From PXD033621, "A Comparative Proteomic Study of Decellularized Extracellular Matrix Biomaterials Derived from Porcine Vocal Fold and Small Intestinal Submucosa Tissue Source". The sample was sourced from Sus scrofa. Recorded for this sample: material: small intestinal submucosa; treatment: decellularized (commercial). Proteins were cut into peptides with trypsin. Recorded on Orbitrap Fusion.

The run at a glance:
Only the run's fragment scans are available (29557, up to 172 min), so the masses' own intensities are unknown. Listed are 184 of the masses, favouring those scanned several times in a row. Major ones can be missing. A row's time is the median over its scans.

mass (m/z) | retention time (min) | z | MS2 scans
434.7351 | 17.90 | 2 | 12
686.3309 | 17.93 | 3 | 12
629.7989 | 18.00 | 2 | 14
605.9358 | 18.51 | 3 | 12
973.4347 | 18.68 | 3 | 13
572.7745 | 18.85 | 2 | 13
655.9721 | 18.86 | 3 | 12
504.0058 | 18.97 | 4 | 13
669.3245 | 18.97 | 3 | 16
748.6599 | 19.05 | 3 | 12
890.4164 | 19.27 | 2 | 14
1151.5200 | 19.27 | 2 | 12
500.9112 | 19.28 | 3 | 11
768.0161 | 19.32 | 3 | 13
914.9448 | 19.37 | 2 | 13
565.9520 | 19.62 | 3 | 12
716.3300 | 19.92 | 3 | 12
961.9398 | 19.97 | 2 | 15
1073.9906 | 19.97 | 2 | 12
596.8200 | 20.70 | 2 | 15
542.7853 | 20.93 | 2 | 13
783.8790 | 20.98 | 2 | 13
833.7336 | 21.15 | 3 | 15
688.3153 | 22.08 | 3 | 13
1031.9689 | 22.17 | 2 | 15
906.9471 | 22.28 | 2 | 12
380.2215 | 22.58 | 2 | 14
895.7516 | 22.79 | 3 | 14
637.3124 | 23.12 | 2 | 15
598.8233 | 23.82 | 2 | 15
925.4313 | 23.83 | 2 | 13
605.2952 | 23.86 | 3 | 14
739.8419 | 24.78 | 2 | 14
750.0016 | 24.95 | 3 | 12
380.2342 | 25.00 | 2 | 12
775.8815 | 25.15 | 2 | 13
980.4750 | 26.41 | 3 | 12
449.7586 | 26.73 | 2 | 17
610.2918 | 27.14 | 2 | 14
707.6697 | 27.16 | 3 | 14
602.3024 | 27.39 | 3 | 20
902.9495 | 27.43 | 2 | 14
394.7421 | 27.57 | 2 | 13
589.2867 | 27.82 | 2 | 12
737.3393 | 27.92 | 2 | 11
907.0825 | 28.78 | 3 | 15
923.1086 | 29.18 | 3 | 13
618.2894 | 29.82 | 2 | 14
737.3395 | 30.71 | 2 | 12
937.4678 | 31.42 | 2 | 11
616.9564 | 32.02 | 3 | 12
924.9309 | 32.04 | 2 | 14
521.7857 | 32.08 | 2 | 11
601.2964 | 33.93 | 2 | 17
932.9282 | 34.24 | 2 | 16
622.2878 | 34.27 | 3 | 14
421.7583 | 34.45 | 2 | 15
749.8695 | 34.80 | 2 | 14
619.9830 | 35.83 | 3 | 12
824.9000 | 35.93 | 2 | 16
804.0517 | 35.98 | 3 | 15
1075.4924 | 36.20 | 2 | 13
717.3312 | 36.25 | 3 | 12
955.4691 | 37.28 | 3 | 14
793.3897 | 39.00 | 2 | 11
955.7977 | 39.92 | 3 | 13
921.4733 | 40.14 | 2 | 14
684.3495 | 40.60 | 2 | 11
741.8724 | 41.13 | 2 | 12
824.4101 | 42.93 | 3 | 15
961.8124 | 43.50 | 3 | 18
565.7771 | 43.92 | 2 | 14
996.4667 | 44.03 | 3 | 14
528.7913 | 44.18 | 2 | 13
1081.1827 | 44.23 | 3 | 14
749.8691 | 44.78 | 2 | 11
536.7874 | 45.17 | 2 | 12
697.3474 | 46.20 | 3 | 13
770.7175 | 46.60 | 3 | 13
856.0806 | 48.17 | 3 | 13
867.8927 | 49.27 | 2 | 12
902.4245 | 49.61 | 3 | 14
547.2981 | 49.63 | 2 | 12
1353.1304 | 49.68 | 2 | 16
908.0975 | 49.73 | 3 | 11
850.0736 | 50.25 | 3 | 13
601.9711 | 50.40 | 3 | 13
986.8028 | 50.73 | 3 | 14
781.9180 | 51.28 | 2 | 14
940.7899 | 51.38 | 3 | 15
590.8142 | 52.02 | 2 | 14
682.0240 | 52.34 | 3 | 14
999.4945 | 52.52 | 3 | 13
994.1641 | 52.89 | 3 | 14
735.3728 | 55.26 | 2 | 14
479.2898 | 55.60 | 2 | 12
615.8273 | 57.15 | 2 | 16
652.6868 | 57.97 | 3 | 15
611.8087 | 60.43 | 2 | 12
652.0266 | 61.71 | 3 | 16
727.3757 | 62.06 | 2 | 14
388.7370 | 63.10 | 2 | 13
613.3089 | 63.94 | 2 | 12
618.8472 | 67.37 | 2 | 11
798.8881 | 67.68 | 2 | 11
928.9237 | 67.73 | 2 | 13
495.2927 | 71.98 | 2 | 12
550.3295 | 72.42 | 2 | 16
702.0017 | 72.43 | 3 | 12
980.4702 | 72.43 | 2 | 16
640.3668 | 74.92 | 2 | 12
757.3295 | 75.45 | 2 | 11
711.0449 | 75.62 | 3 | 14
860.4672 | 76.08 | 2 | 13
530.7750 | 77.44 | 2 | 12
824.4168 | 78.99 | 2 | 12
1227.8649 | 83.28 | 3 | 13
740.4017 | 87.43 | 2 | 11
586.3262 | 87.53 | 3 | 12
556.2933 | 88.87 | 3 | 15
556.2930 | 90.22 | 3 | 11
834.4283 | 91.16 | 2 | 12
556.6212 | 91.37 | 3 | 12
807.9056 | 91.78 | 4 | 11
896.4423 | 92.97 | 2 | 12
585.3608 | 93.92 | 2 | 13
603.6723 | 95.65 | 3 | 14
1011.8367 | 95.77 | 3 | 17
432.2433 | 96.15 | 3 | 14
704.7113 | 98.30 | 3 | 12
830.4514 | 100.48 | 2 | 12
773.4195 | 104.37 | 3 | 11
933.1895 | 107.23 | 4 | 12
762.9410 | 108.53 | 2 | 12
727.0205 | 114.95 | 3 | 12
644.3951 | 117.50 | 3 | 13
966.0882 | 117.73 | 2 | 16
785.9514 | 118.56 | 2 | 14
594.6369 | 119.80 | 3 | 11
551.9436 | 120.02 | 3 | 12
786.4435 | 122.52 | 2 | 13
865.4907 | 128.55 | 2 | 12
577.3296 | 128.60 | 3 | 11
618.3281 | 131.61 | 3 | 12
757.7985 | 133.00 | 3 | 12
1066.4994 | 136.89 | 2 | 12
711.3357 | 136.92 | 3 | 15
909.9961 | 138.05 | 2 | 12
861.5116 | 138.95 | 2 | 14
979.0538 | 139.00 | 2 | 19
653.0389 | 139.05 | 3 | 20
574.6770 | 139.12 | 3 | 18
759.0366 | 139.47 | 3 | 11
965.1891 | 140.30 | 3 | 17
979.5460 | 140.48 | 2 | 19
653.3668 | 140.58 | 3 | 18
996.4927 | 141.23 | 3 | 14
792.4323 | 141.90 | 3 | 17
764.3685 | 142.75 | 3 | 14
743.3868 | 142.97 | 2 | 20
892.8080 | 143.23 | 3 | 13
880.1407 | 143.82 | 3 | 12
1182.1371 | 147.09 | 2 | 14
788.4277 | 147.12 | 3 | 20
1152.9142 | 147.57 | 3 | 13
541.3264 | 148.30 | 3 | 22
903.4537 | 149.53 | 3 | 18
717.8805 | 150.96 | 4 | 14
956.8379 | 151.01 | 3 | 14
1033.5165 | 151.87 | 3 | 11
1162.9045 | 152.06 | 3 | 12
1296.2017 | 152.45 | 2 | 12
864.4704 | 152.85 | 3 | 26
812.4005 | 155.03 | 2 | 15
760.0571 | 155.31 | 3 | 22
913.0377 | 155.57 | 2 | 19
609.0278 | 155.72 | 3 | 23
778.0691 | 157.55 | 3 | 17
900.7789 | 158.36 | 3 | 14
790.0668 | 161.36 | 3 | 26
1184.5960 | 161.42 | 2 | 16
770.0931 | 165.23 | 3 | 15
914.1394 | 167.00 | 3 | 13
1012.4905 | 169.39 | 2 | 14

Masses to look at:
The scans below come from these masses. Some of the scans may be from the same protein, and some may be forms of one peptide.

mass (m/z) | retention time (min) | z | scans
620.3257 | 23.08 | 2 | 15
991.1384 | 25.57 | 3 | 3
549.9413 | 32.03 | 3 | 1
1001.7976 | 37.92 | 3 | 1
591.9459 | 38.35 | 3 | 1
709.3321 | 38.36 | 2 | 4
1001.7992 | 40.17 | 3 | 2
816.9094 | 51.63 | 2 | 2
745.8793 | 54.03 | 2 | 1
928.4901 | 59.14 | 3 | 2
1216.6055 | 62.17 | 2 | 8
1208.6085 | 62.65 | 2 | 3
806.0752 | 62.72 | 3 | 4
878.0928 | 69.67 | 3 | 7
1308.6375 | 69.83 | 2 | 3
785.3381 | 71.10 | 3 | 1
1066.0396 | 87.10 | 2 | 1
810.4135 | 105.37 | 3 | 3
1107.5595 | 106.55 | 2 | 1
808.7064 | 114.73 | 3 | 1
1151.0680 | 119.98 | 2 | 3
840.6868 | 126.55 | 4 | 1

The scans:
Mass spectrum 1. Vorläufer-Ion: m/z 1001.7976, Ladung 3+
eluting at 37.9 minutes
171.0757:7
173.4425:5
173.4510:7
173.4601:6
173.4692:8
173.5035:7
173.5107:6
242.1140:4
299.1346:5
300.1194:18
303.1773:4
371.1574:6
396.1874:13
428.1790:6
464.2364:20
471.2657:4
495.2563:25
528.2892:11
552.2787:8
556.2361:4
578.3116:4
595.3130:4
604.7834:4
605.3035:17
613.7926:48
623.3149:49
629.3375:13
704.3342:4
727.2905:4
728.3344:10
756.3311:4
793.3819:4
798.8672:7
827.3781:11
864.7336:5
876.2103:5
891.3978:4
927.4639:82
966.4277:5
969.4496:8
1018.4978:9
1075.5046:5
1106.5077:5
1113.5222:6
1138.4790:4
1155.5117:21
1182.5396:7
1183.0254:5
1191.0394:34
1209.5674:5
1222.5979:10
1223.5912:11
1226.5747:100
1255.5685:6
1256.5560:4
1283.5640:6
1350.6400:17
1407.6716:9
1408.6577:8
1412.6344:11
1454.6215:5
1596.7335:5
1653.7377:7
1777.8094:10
What each peak is: 303.1773 y(3), 471.2657 y(5), 528.2892 y(6), 629.3375 y(7), 927.4639 y(10), 464.2364 y(10)^2+, 1113.5222 y(12), 1226.5747 y(13), 613.7926 y(13)^2+, 1412.6344 y(15), 1596.7335 y(17), 798.8672 y(17)^2+, 1653.7377 y(18), 827.3781 y(18)^2+, 891.3978 y(19)^2+, 1191.0394 y(25)^2+, 396.1874 b(5), 495.2563 b(6), 552.2787 b(7), 623.3149 b(8), 793.3819 b(10), 1018.4978 b(12), 1075.5046 b(13), 1222.5979 b(14), 1350.6400 b(15), 1407.6716 b(16), 1777.8094 b(20), 604.7834 y(13)-H2O^2+, 1182.5396 y(25)-NH3^2+, 605.3035 b(8)-H2O, 171.0757 internal-P(+15.99)G, 242.1140 internal-P(+15.99)GA, 299.1346 internal-QGP(+15.99), 300.1194 internal-GEP(+15.99), 371.1574 internal-P(+15.99)AGE, 428.1790 internal-EP(+15.99)GQ, 1223.5912 b(14) isotope
Peptide: GPP(+15.99)GAVGAP(+15.99)GPQGFQGP(+15.99)AGEP(+15.99)GEP(+15.99)GQTGPAGAR
Confidence: uncertain, 55%
Also possible: GP(+15.99)PGAVGAP(+15.99)GPQGFQGP(+15.99)AGEP(+15.99)GEP(+15.99)GQTGPAGAR (outside chance, 20%)
Source protein: Collagen type I alpha 2 chain (COL1A2, A0A8W4FM91), if the peptide is right

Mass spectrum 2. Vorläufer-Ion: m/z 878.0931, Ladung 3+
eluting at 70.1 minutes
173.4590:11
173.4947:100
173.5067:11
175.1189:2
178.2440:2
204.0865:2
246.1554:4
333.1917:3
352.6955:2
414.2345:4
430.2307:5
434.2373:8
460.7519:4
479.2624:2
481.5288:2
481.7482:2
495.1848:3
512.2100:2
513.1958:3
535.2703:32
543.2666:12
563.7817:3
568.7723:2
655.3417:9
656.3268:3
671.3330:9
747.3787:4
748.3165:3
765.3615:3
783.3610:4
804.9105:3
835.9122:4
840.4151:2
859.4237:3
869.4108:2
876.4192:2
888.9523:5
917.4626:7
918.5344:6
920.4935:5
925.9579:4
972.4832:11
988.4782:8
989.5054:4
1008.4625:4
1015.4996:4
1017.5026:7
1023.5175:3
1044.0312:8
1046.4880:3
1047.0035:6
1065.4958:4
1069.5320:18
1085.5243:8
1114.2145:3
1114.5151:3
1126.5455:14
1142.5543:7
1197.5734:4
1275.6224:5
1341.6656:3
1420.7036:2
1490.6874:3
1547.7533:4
What each peak is: 414.2345 y(4), 655.3417 y(7), 859.4237 y(9), 972.4832 y(10), 1069.5320 y(11), 535.2703 y(11)^2+, 1126.5455 y(12), 563.7817 y(12)^2+, 1197.5734 y(13), 1341.6656 y(15), 671.3330 y(15)^2+, 1023.5175 y(23)^2+, 783.3610 b(9), 1008.4625 b(12), 1065.4958 b(13), 512.2100 b(6)-H2O, 513.1958 b(6)-NH3, 765.3615 b(9)-H2O, 479.2624 internal-PVGPAG
Peptide: GNDGSVGPVGPAGP(+15.99)IGSAGPP(+15.99)GFP(+15.99)GAP(+15.99)GPK
Confidence: outside chance, 15%
Also possible: GNDGSVGP(+15.99)VGPAGPIGSAGPP(+15.99)GFP(+15.99)GAP(+15.99)GPK (outside chance, 10%)
Source protein: Collagen type I alpha 2 chain (COL1A2, A0A8W4FM91), if the peptide is right

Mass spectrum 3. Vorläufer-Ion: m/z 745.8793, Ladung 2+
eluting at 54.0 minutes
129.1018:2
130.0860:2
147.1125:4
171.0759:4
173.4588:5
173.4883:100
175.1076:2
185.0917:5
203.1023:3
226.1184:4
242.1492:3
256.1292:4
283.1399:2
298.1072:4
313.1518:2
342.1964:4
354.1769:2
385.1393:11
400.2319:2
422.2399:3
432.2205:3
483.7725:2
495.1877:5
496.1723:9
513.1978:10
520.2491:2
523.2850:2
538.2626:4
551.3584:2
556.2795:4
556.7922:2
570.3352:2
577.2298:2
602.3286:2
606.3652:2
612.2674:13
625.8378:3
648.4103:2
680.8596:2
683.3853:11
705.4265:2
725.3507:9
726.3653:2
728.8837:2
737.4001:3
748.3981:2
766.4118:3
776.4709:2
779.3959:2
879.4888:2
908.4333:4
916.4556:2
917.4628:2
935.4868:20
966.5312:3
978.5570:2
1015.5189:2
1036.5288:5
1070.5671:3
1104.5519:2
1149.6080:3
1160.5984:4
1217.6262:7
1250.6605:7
What each peak is: 147.1125 y(1), 298.1072 y(2), 385.1393 y(3), 513.1978 y(4), 612.2674 y(5), 725.3507 y(6), 935.4868 y(8), 1160.5984 y(10), 1217.6262 y(11), 203.1023 b(2), 556.2795 b(6), 766.4118 b(8), 879.4888 b(9), 978.5570 b(10), 129.1018 y(1)-H2O, 130.0860 y(1)-NH3, 495.1877 y(4)-H2O, 496.1723 y(4)-NH3, 185.0917 b(2)-H2O, 256.1292 b(3)-H2O, 313.1518 b(4)-H2O, 538.2626 b(6)-H2O, 748.3981 b(8)-H2O, 175.1076 a(2), 226.1184 internal-AGP, 283.1399 internal-GPQ, 354.1769 internal-AGPQ, 551.3584 internal-PLLVQ, 648.4103 internal-PQPLLV
Peptide: TTAGPQPLLVQSC(+47.98)K
Confidence: probable, 90%
Source protein: Talin 1 (TLN1, A0A8D0MJU2)

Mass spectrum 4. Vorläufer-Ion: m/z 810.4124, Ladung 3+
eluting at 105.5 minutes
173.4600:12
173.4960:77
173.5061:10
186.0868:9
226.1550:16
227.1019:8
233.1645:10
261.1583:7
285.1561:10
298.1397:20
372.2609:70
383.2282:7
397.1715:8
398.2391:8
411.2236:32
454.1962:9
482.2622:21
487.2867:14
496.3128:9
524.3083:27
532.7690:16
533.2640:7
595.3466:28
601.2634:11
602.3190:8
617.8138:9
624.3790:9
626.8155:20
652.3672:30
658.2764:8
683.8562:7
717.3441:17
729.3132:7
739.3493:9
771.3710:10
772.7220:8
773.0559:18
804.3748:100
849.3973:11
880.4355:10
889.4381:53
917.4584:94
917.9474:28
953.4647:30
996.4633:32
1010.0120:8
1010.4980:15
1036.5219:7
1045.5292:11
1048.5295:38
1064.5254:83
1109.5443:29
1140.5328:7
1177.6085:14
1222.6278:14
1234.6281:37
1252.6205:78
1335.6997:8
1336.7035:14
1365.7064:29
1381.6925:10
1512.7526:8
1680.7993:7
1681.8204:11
What each peak is: 372.2609 y(3), 487.2867 y(4), 602.3190 y(5), 717.3441 y(6), 804.3748 y(7), 917.4584 y(8), 1064.5254 y(9), 532.7690 y(9)^2+, 1177.6085 y(10), 1234.6281 y(11), 617.8138 y(11)^2+, 1381.6925 y(12), 1680.7993 y(15), 889.4381 y(16)^2+, 917.9474 y(17)^2+, 953.4647 y(18)^2+, 1010.0120 y(19)^2+, 1045.5292 y(20)^2+, 772.7220 y(22)^3+, 411.2236 b(4), 524.3083 b(5), 595.3466 b(6), 652.3672 b(7), 1048.5295 b(11), 1252.6205 b(13), 1365.7064 b(14), 880.4355 y(16)-H2O^2+, 1036.5219 y(20)-H2O^2+, 383.2282 a(4), 496.3128 a(5), 226.1550 internal-PK, 227.1019 internal-PE, 233.1645 internal-LF-CO, 261.1583 internal-LF, 298.1397 internal-PEA, 397.1715 internal-PPSD, 482.2622 internal-PEALA, 601.2634 internal-PPSDFG, 773.0559 y(22)^3+ isotope
Peptide: IPEALAGPPSDFGLFLSDDDPKK
Confidence: secure, 99%
Source protein: Talin 1 (TLN1, A0A8D0MJU2)

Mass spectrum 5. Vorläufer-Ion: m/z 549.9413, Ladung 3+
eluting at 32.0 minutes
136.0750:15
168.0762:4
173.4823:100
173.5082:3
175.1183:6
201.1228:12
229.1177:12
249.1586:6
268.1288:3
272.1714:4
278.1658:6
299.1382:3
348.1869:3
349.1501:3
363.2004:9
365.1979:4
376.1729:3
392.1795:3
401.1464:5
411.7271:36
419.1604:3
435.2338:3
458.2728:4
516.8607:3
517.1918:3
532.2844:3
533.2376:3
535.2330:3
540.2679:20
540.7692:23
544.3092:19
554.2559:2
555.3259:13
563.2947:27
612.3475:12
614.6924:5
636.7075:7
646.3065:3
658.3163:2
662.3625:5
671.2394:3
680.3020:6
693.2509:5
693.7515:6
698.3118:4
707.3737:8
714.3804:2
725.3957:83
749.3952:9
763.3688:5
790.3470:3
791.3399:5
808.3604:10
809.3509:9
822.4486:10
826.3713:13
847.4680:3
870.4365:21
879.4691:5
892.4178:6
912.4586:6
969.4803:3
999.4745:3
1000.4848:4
What each peak is: 175.1183 y(1), 458.2728 y(4), 555.3259 y(5), 278.1658 y(5)^2+, 612.3475 y(6), 725.3957 y(7), 363.2004 y(7)^2+, 822.4486 y(8), 411.7271 y(8)^2+, 879.4691 y(9), 554.2559 b(6), 698.3118 b(8), 826.3713 b(10), 680.3020 b(8)-H2O, 808.3604 b(10)-H2O, 809.3509 b(10)-NH3, 268.1288 internal-GPP(+15.99)
Peptide: GPNGEVGSAGPP(+15.99)GPP(+15.99)GLR
Confidence: favoured, 75%
Source protein: Collagen type I alpha 2 chain (COL1A2, A0A8W4FM91), if the peptide is right

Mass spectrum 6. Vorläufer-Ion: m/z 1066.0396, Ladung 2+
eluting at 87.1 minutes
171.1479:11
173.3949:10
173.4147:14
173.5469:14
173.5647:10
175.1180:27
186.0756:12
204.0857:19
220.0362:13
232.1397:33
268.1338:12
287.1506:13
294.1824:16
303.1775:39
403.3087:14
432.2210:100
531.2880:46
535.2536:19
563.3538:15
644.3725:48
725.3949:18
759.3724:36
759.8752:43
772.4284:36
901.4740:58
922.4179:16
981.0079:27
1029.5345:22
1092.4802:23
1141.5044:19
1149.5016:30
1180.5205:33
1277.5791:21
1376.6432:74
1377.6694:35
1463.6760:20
What each peak is: 175.1180 y(1), 232.1397 y(2), 303.1775 y(3), 432.2210 y(4), 531.2880 y(5), 644.3725 y(6), 772.4284 y(7), 901.4740 y(8), 1029.5345 y(9), 1180.5205 y(10), 1376.6432 y(12), 1463.6760 y(13), 563.3538 b(6)-H2O, 171.1479 a(2)
Peptide: VVAPTISSPVC(+47.98)QEQLVEAGR
Confidence: probable, 90%
Source protein: Talin 1 (TLN1, A0A8D0MJU2)

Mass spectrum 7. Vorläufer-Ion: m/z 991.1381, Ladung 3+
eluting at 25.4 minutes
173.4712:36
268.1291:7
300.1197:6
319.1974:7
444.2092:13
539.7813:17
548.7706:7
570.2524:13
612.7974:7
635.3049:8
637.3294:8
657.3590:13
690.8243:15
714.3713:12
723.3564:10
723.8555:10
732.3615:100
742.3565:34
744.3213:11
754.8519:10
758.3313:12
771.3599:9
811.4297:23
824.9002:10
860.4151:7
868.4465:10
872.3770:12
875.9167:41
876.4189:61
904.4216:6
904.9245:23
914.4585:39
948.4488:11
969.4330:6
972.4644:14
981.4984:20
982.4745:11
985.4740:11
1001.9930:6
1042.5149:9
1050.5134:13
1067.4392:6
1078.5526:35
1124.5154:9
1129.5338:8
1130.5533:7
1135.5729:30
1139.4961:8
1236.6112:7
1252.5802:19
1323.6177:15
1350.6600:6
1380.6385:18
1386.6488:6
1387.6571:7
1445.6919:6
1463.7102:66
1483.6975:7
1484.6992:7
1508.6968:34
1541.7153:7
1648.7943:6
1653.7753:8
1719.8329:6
What each peak is: none
Peptide: unknown

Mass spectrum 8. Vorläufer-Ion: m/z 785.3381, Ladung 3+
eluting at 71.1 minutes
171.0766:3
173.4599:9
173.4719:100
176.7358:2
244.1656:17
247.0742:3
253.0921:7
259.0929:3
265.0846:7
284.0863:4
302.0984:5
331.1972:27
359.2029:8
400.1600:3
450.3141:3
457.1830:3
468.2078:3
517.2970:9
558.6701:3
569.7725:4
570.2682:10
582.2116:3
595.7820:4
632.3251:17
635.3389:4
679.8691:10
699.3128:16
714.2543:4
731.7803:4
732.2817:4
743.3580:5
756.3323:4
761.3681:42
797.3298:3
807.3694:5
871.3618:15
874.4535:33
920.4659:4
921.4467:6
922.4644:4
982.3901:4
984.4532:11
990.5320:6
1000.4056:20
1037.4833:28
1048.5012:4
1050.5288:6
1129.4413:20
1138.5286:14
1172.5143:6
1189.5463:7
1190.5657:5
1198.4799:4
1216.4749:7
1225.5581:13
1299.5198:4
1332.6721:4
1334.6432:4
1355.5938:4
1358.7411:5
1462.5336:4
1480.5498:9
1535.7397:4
What each peak is: 244.1656 y(2), 331.1972 y(3), 517.2970 y(5), 632.3251 y(6), 761.3681 y(7), 874.4535 y(8), 1037.4833 y(9), 1138.5286 y(10), 569.7725 y(10)^2+, 1225.5581 y(11), 253.0921 b(2), 400.1600 b(3), 457.1830 b(4), 570.2682 b(5), 699.3128 b(6), 756.3323 b(7), 871.3618 b(8), 1000.4056 b(9), 1129.4413 b(10), 1216.4749 b(11), 1480.5498 b(13), 797.3298 b(14)^2+, 743.3580 y(7)-H2O, 982.3901 b(9)-H2O, 1198.4799 b(11)-H2O, 1299.5198 b(12)-H2O, 1462.5336 b(13)-H2O, 731.7803 b(13)-H2O^2+, 247.0742 internal-TM(+31.99)-H2O, 259.0929 internal-EE, 265.0846 internal-TM(+31.99), 284.0863 internal-EGD-H2O, 302.0984 internal-EGD, 732.2817 b(13)-H2O^2+ isotope
Peptide: DHFGLEGDEESTM(+31.99)LEDSVSPK
Confidence: probable, 90%
Source protein: Talin 1 (TLN1, A0A8D0MJU2)

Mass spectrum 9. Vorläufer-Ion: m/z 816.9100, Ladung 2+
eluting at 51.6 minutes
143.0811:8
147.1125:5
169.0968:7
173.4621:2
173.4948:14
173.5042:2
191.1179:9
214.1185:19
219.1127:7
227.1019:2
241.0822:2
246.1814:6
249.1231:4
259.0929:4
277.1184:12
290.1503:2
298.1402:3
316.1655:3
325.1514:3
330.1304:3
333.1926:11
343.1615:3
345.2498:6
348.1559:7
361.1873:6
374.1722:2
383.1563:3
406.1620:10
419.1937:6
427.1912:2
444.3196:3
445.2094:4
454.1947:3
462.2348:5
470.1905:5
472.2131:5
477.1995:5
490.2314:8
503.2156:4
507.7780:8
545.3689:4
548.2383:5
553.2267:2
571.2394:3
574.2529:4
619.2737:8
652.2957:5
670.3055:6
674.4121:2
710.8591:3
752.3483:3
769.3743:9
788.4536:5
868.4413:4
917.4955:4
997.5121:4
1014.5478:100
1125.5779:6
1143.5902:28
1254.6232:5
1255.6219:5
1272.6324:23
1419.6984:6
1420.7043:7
What each peak is: 147.1125 y(1), 246.1814 y(2), 345.2498 y(3), 444.3196 y(4), 545.3689 y(5), 674.4121 y(6), 788.4536 y(7), 917.4955 y(8), 1014.5478 y(9), 507.7780 y(9)^2+, 1143.5902 y(10), 1272.6324 y(11), 1419.6984 y(12), 143.0811 b(2), 214.1185 b(3), 361.1873 b(4), 490.2314 b(5), 619.2737 b(6), 997.5121 y(9)-NH3, 1125.5779 y(10)-H2O, 1254.6232 y(11)-H2O, 333.1926 a(4), 462.2348 a(5), 191.1179 internal-AF-CO, 219.1127 internal-AF, 227.1019 internal-EP, 241.0822 internal-EE-H2O, 249.1231 internal-FE-CO, 259.0929 internal-EE, 277.1184 internal-FE, 290.1503 internal-AAF, 348.1559 internal-AFE, 406.1620 internal-FEE, 419.1937 internal-AAFE, 470.1905 internal-EPEN, 477.1995 internal-AFEE, 503.2156 internal-FEEP, 571.2394 internal-PENET, 670.3055 internal-PENETV, 1255.6219 y(11)-H2O isotope, 1420.7043 y(12) isotope
Peptide: AAAFEEPENETVVVK
Confidence: secure, 99%
Source protein: Talin 1 (TLN1, A0A8D0MJU2)

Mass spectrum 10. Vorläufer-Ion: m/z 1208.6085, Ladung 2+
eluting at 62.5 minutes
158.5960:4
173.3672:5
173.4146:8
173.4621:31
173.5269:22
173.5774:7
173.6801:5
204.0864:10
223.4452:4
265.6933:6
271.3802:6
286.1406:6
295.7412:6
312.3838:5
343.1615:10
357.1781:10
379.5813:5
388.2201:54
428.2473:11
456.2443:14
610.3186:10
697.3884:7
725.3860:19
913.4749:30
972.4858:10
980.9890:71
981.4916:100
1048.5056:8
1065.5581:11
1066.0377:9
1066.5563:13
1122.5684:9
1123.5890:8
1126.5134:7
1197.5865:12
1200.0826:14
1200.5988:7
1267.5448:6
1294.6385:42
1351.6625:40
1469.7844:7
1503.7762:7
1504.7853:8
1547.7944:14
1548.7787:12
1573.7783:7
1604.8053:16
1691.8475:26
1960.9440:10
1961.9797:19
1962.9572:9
What each peak is: 388.2201 y(4), 913.4749 y(10), 1197.5865 y(13), 1294.6385 y(14), 1351.6625 y(15), 1547.7944 y(17), 1604.8053 y(18), 1691.8475 y(19), 980.9890 y(22)^2+, 1066.0377 y(24)^2+, 286.1406 b(3), 343.1615 b(4), 456.2443 b(5), 725.3860 b(8), 1065.5581 b(12), 1122.5684 b(13), 972.4858 y(22)-NH3^2+, 428.2473 a(5), 697.3884 a(8), 1200.0826 p-NH3^2+, 357.1781 internal-P(+15.99)GVS, 981.4916 y(22)^2+ isotope, 1066.5563 b(12) isotope
Peptide: GEVGLP(+15.99)GVSGPVGPP(+15.99)GNP(+15.99)GANGLP(+15.99)GAK
Confidence: outside chance, 35%
Source protein: Collagen type I alpha 2 chain (COL1A2, A0A8W4FM91), if the peptide is right

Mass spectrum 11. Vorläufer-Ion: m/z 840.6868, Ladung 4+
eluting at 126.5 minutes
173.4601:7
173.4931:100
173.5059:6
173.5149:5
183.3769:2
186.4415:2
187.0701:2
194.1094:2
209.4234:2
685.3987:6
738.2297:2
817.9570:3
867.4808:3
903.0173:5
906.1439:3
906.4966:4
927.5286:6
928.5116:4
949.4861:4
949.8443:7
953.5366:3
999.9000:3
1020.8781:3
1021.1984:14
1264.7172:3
What each peak is: 685.3987 y(7), 927.5286 y(9), 1264.7172 y(12), 817.9570 y(15)^2+, 867.4808 y(16)^2+, 903.0173 y(17)^2+, 953.5366 y(18)^2+, 906.1439 y(25)^3+, 1020.8781 y(28)^3+, 187.0701 b(2)
Peptide: EGISQEALHTQM(+15.99)LTAVQEISHLIEPLASAAR
Confidence: probable, 90%
Source protein: Talin 1 (TLN1, A0A8D0MJU2)

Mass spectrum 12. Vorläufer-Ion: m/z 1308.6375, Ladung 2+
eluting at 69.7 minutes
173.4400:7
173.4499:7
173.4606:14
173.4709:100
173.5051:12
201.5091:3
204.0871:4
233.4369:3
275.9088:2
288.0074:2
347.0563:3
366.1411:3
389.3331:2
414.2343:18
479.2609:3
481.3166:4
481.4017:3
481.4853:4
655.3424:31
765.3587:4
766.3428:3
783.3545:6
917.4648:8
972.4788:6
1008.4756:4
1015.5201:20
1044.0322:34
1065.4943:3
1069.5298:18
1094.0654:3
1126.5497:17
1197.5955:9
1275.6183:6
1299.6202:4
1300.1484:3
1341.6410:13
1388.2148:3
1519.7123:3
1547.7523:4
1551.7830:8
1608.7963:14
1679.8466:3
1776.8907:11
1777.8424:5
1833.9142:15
What each peak is: 414.2343 y(4), 655.3424 y(7), 972.4788 y(10), 1069.5298 y(11), 1126.5497 y(12), 1197.5955 y(13), 1341.6410 y(15), 1551.7830 y(17), 1608.7963 y(18), 1679.8466 y(19), 1776.8907 y(20), 1833.9142 y(21), 917.4648 y(21)^2+, 1015.5201 y(23)^2+, 1044.0322 y(24)^2+, 783.3545 b(9), 1008.4756 b(12), 1065.4943 b(13), 1275.6183 b(15), 1547.7523 b(19), 765.3587 b(9)-H2O, 766.3428 b(9)-NH3, 1299.6202 p-H2O^2+, 479.2609 internal-PVGPAG
Peptide: GNDGSVGPVGPAGPIGSAGPP(+15.99)GFP(+15.99)GAP(+15.99)GPK
Confidence: outside chance, 35%
Source protein: Collagen type I alpha 2 chain (COL1A2, A0A8W4FM91), if the peptide is right

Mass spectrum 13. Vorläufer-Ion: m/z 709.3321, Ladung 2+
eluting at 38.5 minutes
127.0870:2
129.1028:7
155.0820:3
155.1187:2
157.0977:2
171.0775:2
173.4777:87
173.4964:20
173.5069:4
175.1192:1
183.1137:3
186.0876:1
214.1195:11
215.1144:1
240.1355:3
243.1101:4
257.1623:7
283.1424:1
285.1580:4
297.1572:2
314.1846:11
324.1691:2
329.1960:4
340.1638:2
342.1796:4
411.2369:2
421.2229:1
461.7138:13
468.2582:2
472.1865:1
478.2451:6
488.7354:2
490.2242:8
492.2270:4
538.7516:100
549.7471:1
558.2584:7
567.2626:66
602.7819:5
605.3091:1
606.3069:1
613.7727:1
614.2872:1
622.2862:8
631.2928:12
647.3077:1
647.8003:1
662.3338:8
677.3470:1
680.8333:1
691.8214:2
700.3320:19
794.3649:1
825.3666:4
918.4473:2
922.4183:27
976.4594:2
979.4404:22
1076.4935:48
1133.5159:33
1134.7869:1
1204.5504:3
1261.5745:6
What each peak is: 175.1192 y(1), 492.2270 y(4), 605.3091 y(5), 662.3338 y(6), 922.4183 y(8), 461.7138 y(8)^2+, 979.4404 y(9), 490.2242 y(9)^2+, 1076.4935 y(10), 538.7516 y(10)^2+, 1133.5159 y(11), 567.2626 y(11)^2+, 1204.5504 y(12), 602.7819 y(12)^2+, 1261.5745 y(13), 631.2928 y(13)^2+, 680.8333 y(14)^2+, 157.0977 b(2), 214.1195 b(3), 285.1580 b(4), 342.1796 b(5), 324.1691 b(5)-H2O, 421.2229 b(6)-H2O, 478.2451 b(7)-H2O, 129.1028 a(2), 257.1623 a(4), 314.1846 a(5), 700.3320 p-H2O^2+, 127.0870 internal-GP-CO, 155.0820 internal-GP, 171.0775 internal-GP(+15.99), 186.0876 internal-GAG, 283.1424 internal-GAGP, 472.1865 internal-PGP(+15.99)M(+15.99)G
Peptide: GVGAGPGP(+15.99)M(+15.99)GLM(+15.99)GP(+15.99)R
Confidence: favoured, 75%
Source protein: Collagen type I alpha 2 chain (COL1A2, A0A8W4FM91), if the peptide is right

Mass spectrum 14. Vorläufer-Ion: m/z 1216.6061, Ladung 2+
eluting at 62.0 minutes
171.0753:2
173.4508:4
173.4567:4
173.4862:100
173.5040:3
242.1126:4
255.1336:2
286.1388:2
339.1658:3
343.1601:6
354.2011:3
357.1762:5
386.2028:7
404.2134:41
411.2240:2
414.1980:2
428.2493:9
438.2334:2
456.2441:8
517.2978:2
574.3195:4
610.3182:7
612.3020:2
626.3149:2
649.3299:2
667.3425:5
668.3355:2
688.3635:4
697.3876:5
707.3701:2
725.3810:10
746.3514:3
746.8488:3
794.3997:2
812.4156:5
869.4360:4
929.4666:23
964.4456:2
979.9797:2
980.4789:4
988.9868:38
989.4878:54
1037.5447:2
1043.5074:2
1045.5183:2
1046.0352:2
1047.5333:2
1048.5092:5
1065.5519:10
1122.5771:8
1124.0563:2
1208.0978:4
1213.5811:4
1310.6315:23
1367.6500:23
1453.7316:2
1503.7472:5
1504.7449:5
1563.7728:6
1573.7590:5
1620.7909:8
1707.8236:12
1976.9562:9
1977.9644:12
What each peak is: 1310.6315 y(14), 1367.6500 y(15), 1563.7728 y(17), 1620.7909 y(18), 1707.8236 y(19), 1976.9562 y(22), 988.9868 y(22)^2+, 1045.5183 y(23)^2+, 286.1388 b(3), 343.1601 b(4), 456.2441 b(5), 626.3149 b(7), 725.3810 b(8), 812.4156 b(9), 869.4360 b(10), 1065.5519 b(12), 1122.5771 b(13), 979.9797 y(22)-H2O^2+, 980.4789 y(22)-NH3^2+, 438.2334 b(5)-H2O, 707.3701 b(8)-H2O, 794.3997 b(9)-H2O, 428.2493 a(5), 697.3876 a(8), 1208.0978 p-NH3^2+, 242.1126 internal-SGP, 357.1762 internal-P(+15.99)GVS, 414.1980 internal-P(+15.99)GVSG, 989.4878 y(22)^2+ isotope, 1977.9644 y(22) isotope
Peptide: GEVGLP(+15.99)GVSGPVGP(+15.99)P(+15.99)GNP(+15.99)GANGLP(+15.99)GAK
Confidence: uncertain, 40%
Source protein: Collagen type I alpha 2 chain (COL1A2, A0A8W4FM91), if the peptide is right

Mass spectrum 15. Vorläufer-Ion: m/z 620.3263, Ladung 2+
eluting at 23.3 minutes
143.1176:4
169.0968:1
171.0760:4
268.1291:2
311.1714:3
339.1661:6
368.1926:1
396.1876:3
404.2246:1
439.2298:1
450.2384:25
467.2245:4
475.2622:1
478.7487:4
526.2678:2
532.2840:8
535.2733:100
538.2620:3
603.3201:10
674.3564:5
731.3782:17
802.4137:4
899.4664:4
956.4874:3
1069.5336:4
What each peak is: 404.2246 y(4), 475.2622 y(5), 532.2840 y(6), 603.3201 y(7), 674.3564 y(8), 731.3782 y(9), 802.4137 y(10), 899.4664 y(11), 450.2384 y(11)^2+, 956.4874 y(12), 478.7487 y(12)^2+, 1069.5336 y(13), 535.2733 y(13)^2+, 526.2678 y(13)-H2O^2+, 143.1176 a(2), 169.0968 internal-PA, 171.0760 internal-P(+15.99)G, 268.1291 internal-P(+15.99)GP, 339.1661 internal-P(+15.99)GPA, 368.1926 internal-PAGAA, 396.1876 internal-P(+15.99)GPAG, 467.2245 internal-P(+15.99)GPAGA
Peptide: GIP(+15.99)GPAGAAGATGAR
Confidence: probable, 90%
Source protein: Collagen type I alpha 2 chain (COL1A2, A0A8W4FM91)

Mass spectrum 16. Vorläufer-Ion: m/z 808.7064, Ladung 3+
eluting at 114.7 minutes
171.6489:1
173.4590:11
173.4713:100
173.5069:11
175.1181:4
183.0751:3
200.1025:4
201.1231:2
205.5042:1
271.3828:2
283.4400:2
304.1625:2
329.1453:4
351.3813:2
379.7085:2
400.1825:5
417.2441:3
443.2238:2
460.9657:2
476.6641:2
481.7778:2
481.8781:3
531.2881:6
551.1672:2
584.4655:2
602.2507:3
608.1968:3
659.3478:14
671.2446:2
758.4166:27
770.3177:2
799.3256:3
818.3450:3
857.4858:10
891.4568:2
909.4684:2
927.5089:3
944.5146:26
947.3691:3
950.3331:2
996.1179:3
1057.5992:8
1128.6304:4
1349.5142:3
What each peak is: 175.1181 y(1), 304.1625 y(2), 417.2441 y(3), 531.2881 y(4), 659.3478 y(5), 758.4166 y(6), 379.7085 y(6)^2+, 857.4858 y(7), 944.5146 y(8), 1057.5992 y(9), 1128.6304 y(10), 200.1025 b(2), 329.1453 b(3), 400.1825 b(4), 551.1672 b(5), 608.1968 b(6), 818.3450 b(8), 947.3691 b(9), 183.0751 b(2)-NH3, 1349.5142 b(13)-H2O, 201.1231 internal-LS, 602.2507 internal-PLEM(+15.99)D
Peptide: AQEAC(+47.98)GPLEM(+15.99)DSALSVVQNLER
Confidence: probable, 85%
Source protein: Talin 1 (TLN1, A0A8D0MJU2)

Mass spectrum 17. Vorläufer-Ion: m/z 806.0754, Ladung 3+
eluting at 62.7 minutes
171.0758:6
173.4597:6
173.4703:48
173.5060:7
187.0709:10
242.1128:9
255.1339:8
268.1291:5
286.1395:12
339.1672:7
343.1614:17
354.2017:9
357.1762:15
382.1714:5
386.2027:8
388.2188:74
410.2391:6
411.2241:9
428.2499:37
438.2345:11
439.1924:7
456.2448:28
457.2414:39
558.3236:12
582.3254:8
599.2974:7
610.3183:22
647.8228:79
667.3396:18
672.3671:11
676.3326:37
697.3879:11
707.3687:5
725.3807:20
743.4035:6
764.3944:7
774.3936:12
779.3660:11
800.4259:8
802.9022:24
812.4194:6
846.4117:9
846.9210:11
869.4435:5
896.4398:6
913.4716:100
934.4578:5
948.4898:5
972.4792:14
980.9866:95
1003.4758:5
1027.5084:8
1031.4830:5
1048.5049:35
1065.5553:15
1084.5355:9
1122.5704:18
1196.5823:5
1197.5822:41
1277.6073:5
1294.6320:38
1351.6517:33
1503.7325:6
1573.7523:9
What each peak is: 388.2188 y(4), 558.3236 y(6), 672.3671 y(7), 743.4035 y(8), 800.4259 y(9), 913.4716 y(10), 457.2414 y(10)^2+, 1027.5084 y(11), 1084.5355 y(12), 1197.5822 y(13), 599.2974 y(13)^2+, 1294.6320 y(14), 647.8228 y(14)^2+, 1351.6517 y(15), 676.3326 y(15)^2+, 774.3936 y(17)^2+, 802.9022 y(18)^2+, 846.4117 y(19)^2+, 980.9866 y(22)^2+, 187.0709 b(2), 286.1395 b(3), 343.1614 b(4), 456.2448 b(5), 725.3807 b(8), 812.4194 b(9), 869.4435 b(10), 1065.5553 b(12), 1122.5704 b(13), 1503.7325 b(17), 896.4398 y(10)-NH3, 1277.6073 y(14)-NH3, 972.4792 y(22)-NH3^2+, 268.1291 b(3)-H2O, 438.2345 b(5)-H2O, 707.3687 b(8)-H2O, 428.2499 a(5), 697.3879 a(8), 171.0758 internal-P(+15.99)G, 242.1128 internal-SGP, 357.1762 internal-P(+15.99)GVS, 382.1714 internal-PP(+15.99)GN, 846.9210 y(19)^2+ isotope
Peptide: GEVGLP(+15.99)GVSGPVGPP(+15.99)GNP(+15.99)GANGLP(+15.99)GAK
Confidence: favoured, 65%
Source protein: Collagen type I alpha 2 chain (COL1A2, A0A8W4FM91), if the peptide is right

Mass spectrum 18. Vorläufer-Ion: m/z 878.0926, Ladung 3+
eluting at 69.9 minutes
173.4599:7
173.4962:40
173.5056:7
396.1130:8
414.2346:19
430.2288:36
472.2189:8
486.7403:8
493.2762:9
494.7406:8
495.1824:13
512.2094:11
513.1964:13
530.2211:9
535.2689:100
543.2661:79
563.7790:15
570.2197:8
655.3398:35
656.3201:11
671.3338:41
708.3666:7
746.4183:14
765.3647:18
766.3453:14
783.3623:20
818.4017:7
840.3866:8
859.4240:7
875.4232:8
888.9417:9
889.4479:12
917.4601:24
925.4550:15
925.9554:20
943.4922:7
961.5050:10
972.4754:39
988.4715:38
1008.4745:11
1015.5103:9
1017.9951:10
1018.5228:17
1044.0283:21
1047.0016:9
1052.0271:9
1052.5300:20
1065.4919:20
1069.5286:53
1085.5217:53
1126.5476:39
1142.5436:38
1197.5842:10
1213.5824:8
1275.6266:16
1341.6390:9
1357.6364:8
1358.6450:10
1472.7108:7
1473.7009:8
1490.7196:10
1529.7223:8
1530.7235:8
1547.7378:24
What each peak is: 430.2288 y(4), 671.3338 y(7), 818.4017 y(8), 875.4232 y(9), 988.4715 y(10), 494.7406 y(10)^2+, 1085.5217 y(11), 543.2661 y(11)^2+, 1142.5436 y(12), 1213.5824 y(13), 1357.6364 y(15), 925.4550 y(21)^2+, 1052.0271 y(24)^2+, 530.2211 b(6), 783.3623 b(9), 840.3866 b(10), 1008.4745 b(12), 1065.4919 b(13), 1275.6266 b(15), 1490.7196 b(18), 1547.7378 b(19), 512.2094 b(6)-H2O, 513.1964 b(6)-NH3, 570.2197 b(7)-NH3, 1472.7108 b(18)-H2O, 1473.7009 b(18)-NH3, 1529.7223 b(19)-H2O, 1530.7235 b(19)-NH3, 493.2762 internal-PAGPIG, 925.9554 y(21)^2+ isotope, 1052.5300 y(24)^2+ isotope, 1358.6450 y(15) isotope
Peptide: GNDGSVGPVGPAGPIGSAGPP(+15.99)GFP(+15.99)GAP(+15.99)GP(+15.99)K
Confidence: outside chance, 35%
Source protein: Collagen type I alpha 2 chain (COL1A2, A0A8W4FM91), if the peptide is right

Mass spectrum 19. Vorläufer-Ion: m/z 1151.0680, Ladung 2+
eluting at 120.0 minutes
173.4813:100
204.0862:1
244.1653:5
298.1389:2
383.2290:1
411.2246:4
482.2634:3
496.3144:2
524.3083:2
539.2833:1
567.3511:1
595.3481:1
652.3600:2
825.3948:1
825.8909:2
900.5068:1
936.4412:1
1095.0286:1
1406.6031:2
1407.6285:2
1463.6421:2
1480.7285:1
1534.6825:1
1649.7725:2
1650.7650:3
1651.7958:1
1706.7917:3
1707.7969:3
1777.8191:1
Relative to scan 4, the neutral mass is about 128.09 Da lighter. The peaks in common include scan 4's b(4), b(5), b(6) and b(7). Moved by the same mass, divided by the ion's charge: that scan's y(3) to 244.1653 (y(2) here), y(9) to 936.4412 (y(8) here), y(16)^2+ to 825.3948 (y(15)^2+ here).
What each peak is: 244.1653 y(2), 936.4412 y(8), 1649.7725 y(15), 825.3948 y(15)^2+, 1706.7917 y(16), 1777.8191 y(17), 411.2246 b(4), 524.3083 b(5), 595.3481 b(6), 652.3600 b(7), 1534.6825 y(14)-H2O, 383.2290 a(4), 496.3144 a(5), 567.3511 a(6), 825.8909 y(15)^2+ isotope, 1650.7650 y(15) isotope, 1707.7969 y(16) isotope
Peptide: IPEALAGPPSDFGLFLSDDDPK
Confidence: probable, 90%
Source protein: Talin 1 (TLN1, A0A8D0MJU2)

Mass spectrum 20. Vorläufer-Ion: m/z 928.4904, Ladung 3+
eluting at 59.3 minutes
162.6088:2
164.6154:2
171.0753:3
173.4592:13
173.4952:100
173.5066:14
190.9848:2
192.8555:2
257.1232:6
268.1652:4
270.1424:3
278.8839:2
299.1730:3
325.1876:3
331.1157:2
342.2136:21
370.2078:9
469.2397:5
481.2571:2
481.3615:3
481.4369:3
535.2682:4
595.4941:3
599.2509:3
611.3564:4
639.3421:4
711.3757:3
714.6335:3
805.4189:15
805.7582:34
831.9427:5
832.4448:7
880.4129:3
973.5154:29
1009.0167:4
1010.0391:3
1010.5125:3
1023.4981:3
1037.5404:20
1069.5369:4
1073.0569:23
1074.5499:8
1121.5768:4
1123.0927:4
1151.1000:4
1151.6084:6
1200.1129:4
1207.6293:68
What each peak is: 1069.5369 y(13), 535.2682 y(13)^2+, 831.9427 y(19)^2+, 973.5154 y(22)^2+, 1009.0167 y(23)^2+, 1037.5404 y(24)^2+, 1073.0569 y(25)^2+, 1151.1000 y(27)^2+, 1207.6293 y(28)^2+, 257.1232 b(4), 370.2078 b(5), 639.3421 b(8), 1121.5768 b(14), 342.2136 a(5), 270.1424 internal-P(+15.99)GV, 469.2397 internal-P(+15.99)GVAGA, 832.4448 y(19)^2+ isotope, 1151.6084 y(27)^2+ isotope
Peptide: GAAGLP(+15.99)GVAGAP(+15.99)GLP(+15.99)GPRGIP(+15.99)GPAGAAGATGAR
Confidence: outside chance, 35%
Source protein: Collagen type I alpha 2 chain (COL1A2, A0A8W4FM91), if the peptide is right

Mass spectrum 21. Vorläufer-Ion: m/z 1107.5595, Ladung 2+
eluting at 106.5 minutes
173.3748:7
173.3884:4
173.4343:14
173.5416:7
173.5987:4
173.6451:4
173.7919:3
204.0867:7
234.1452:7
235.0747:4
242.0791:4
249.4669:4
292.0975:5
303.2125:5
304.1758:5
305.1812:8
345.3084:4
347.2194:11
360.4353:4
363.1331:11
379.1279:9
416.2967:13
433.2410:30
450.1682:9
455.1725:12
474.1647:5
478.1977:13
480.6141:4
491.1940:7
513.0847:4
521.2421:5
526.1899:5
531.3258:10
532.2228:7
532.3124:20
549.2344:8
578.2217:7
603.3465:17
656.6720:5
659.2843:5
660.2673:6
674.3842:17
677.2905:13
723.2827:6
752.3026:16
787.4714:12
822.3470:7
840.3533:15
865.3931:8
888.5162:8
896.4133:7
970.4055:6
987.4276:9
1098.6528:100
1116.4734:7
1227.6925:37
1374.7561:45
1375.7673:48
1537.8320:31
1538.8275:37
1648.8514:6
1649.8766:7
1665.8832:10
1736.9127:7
What each peak is: 234.1452 y(2), 305.1812 y(3), 433.2410 y(5), 532.3124 y(6), 603.3465 y(7), 674.3842 y(8), 787.4714 y(9), 888.5162 y(10), 1098.6528 y(12), 1227.6925 y(13), 1374.7561 y(14), 1537.8320 y(15), 1665.8832 y(16), 1736.9127 y(17), 478.1977 b(4), 549.2344 b(5), 677.2905 b(6), 840.3533 b(7), 987.4276 b(8), 1116.4734 b(9), 1648.8514 y(16)-NH3, 659.2843 b(6)-H2O, 660.2673 b(6)-NH3, 822.3470 b(7)-H2O, 970.4055 b(8)-NH3, 521.2421 a(5), 235.0747 internal-M(+31.99)A, 292.0975 internal-QM(+31.99), 363.1331 internal-QM(+31.99)A, 379.1279 internal-SQM(+31.99), 450.1682 internal-SQM(+31.99)A, 491.1940 internal-QM(+31.99)AQ, 1375.7673 y(14) isotope, 1538.8275 y(15) isotope
Peptide: VSQM(+31.99)AQYFEPLTLAAVGAASK
Confidence: probable, 90%
Source protein: Talin 1 (TLN1, A0A8D0MJU2)

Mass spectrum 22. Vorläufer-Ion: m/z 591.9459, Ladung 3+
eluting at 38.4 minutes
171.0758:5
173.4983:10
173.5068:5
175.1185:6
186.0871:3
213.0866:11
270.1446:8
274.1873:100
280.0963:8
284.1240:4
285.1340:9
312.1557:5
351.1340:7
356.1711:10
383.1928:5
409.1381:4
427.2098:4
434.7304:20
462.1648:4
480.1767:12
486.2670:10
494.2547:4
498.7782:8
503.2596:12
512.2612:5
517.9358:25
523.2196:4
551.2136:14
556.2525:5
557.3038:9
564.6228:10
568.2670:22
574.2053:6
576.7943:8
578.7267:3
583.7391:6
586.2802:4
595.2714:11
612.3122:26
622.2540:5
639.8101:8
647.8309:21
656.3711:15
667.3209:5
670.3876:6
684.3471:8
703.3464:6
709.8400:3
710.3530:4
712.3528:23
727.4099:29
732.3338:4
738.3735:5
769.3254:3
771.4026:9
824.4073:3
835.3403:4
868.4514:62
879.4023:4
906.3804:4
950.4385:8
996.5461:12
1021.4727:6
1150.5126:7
What each peak is: 175.1185 y(1), 274.1873 y(2), 486.2670 y(4), 557.3038 y(5), 656.3711 y(6), 771.4026 y(7), 868.4514 y(8), 434.7304 y(8)^2+, 503.2596 y(9)^2+, 576.7943 y(10)^2+, 612.3122 y(11)^2+, 647.8309 y(12)^2+, 712.3528 y(13)^2+, 517.9358 y(14)^3+, 568.2670 y(15)^3+, 351.1340 b(3), 480.1767 b(4), 551.2136 b(5), 622.2540 b(6), 769.3254 b(7), 906.3804 b(8), 494.2547 y(9)-H2O^2+, 703.3464 y(13)-H2O^2+, 462.1648 b(4)-H2O, 523.2196 a(5), 213.0866 internal-PD, 280.0963 internal-C(+47.98)K, 284.1240 internal-APD, 285.1340 internal-FH, 312.1557 internal-PDV, 356.1711 internal-AFH, 383.1928 internal-PDVA, 409.1381 internal-C(+47.98)KE, 427.2098 internal-AAFH, 595.2714 internal-PDVAPD
Peptide: AC(+47.98)KEAAFHPDVAPDVR
Confidence: probable, 90%
Source protein: Talin 1 (TLN1, A0A8D0MJU2)

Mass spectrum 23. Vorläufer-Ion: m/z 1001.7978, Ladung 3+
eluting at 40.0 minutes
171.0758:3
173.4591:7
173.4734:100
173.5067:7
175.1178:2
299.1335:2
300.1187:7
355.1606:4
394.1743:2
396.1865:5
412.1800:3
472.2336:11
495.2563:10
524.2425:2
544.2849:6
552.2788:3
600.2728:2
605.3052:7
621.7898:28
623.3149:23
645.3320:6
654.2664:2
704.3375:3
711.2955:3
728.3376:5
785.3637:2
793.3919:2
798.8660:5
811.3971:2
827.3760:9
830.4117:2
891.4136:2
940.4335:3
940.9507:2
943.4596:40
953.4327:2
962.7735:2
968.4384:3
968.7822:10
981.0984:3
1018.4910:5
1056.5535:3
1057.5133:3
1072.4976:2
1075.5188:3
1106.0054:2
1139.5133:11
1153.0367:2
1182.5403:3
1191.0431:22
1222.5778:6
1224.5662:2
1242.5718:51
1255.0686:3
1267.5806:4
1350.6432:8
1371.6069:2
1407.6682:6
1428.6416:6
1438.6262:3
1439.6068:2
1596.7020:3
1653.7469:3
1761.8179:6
What each peak is: 175.1178 y(1), 544.2849 y(6), 645.3320 y(7), 830.4117 y(9), 943.4596 y(10), 472.2336 y(10)^2+, 1072.4976 y(11), 1242.5718 y(13), 621.7898 y(13)^2+, 1371.6069 y(14), 1428.6416 y(15), 798.8660 y(17)^2+, 1653.7469 y(18), 827.3760 y(18)^2+, 891.4136 y(19)^2+, 1106.0054 y(23)^2+, 1191.0431 y(25)^2+, 1255.0686 y(27)^2+, 396.1865 b(5), 495.2563 b(6), 552.2788 b(7), 623.3149 b(8), 793.3919 b(10), 1018.4910 b(12), 1075.5188 b(13), 1222.5778 b(14), 1350.6432 b(15), 1407.6682 b(16), 1761.8179 b(20), 1224.5662 y(13)-H2O, 1182.5403 y(25)-NH3^2+, 605.3052 b(8)-H2O, 1057.5133 b(13)-H2O, 171.0758 internal-P(+15.99)G, 299.1335 internal-P(+15.99)GQ, 300.1187 internal-GEP(+15.99), 355.1606 internal-PAGE
Peptide: GPP(+15.99)GAVGAP(+15.99)GPQGFQGPAGEP(+15.99)GEP(+15.99)GQTGP(+15.99)AGAR
Confidence: uncertain, 55%
Also possible: GP(+15.99)PGAVGAP(+15.99)GPQGFQGPAGEP(+15.99)GEP(+15.99)GQTGP(+15.99)AGAR (outside chance, 20%)
Source protein: Collagen type I alpha 2 chain (COL1A2, A0A8W4FM91), if the peptide is right

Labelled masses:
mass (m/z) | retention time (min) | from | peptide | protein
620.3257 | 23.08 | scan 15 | GIP(+15.99)GPAGAAGATGAR | COL1A2
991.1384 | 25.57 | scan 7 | unknown | -
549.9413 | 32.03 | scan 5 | GPNGEVGSAGPP(+15.99)GPP(+15.99)GLR (uncertain) | COL1A2, if the peptide is right
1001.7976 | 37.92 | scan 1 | GPP(+15.99)GAVGAP(+15.99)GPQGFQGP(+15.99)AGEP(+15.99)GEP(+15.99)GQTGPAGAR (uncertain) | COL1A2, if the peptide is right
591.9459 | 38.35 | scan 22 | AC(+47.98)KEAAFHPDVAPDVR | TLN1
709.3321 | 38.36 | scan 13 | GVGAGPGP(+15.99)M(+15.99)GLM(+15.99)GP(+15.99)R (uncertain) | COL1A2, if the peptide is right
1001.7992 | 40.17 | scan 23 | GPP(+15.99)GAVGAP(+15.99)GPQGFQGPAGEP(+15.99)GEP(+15.99)GQTGP(+15.99)AGAR (uncertain) | COL1A2, if the peptide is right
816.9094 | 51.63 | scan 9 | AAAFEEPENETVVVK | TLN1
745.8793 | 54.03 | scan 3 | TTAGPQPLLVQSC(+47.98)K | TLN1
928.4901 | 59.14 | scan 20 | GAAGLP(+15.99)GVAGAP(+15.99)GLP(+15.99)GPRGIP(+15.99)GPAGAAGATGAR (only a guess) | COL1A2, if the peptide is right
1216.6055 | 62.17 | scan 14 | GEVGLP(+15.99)GVSGPVGP(+15.99)P(+15.99)GNP(+15.99)GANGLP(+15.99)GAK (only a guess) | COL1A2, if the peptide is right
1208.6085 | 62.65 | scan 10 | GEVGLP(+15.99)GVSGPVGPP(+15.99)GNP(+15.99)GANGLP(+15.99)GAK (only a guess) | COL1A2, if the peptide is right
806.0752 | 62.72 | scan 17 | GEVGLP(+15.99)GVSGPVGPP(+15.99)GNP(+15.99)GANGLP(+15.99)GAK (uncertain) | COL1A2, if the peptide is right
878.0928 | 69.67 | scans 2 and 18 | GNDGSVGPVGPAGPIGSAGPP(+15.99)GFP(+15.99)GAP(+15.99)GP(+15.99)K (only a guess) | COL1A2, if the peptide is right
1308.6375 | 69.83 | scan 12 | GNDGSVGPVGPAGPIGSAGPP(+15.99)GFP(+15.99)GAP(+15.99)GPK (only a guess) | COL1A2, if the peptide is right
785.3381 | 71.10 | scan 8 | DHFGLEGDEESTM(+31.99)LEDSVSPK | TLN1
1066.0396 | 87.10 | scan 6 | VVAPTISSPVC(+47.98)QEQLVEAGR | TLN1
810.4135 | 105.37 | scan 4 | IPEALAGPPSDFGLFLSDDDPKK | TLN1
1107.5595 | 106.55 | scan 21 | VSQM(+31.99)AQYFEPLTLAAVGAASK | TLN1
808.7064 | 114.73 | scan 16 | AQEAC(+47.98)GPLEM(+15.99)DSALSVVQNLER | TLN1
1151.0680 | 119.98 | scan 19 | IPEALAGPPSDFGLFLSDDDPK | TLN1
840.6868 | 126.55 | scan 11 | EGISQEALHTQM(+15.99)LTAVQEISHLIEPLASAAR | TLN1

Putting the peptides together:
- Scans 3, 4, 6, 8, 9, 11, 16, 19, 21 and 22: 10 peptides of Talin 1 (TLN1, A0A8D0MJU2). These scans cover residues 36-58, 407-427, 722-741, 944-957, 1041-1062, 1758-1788, 1798-1818, 2285-2300 and 2544-2558 of its 2608 residues.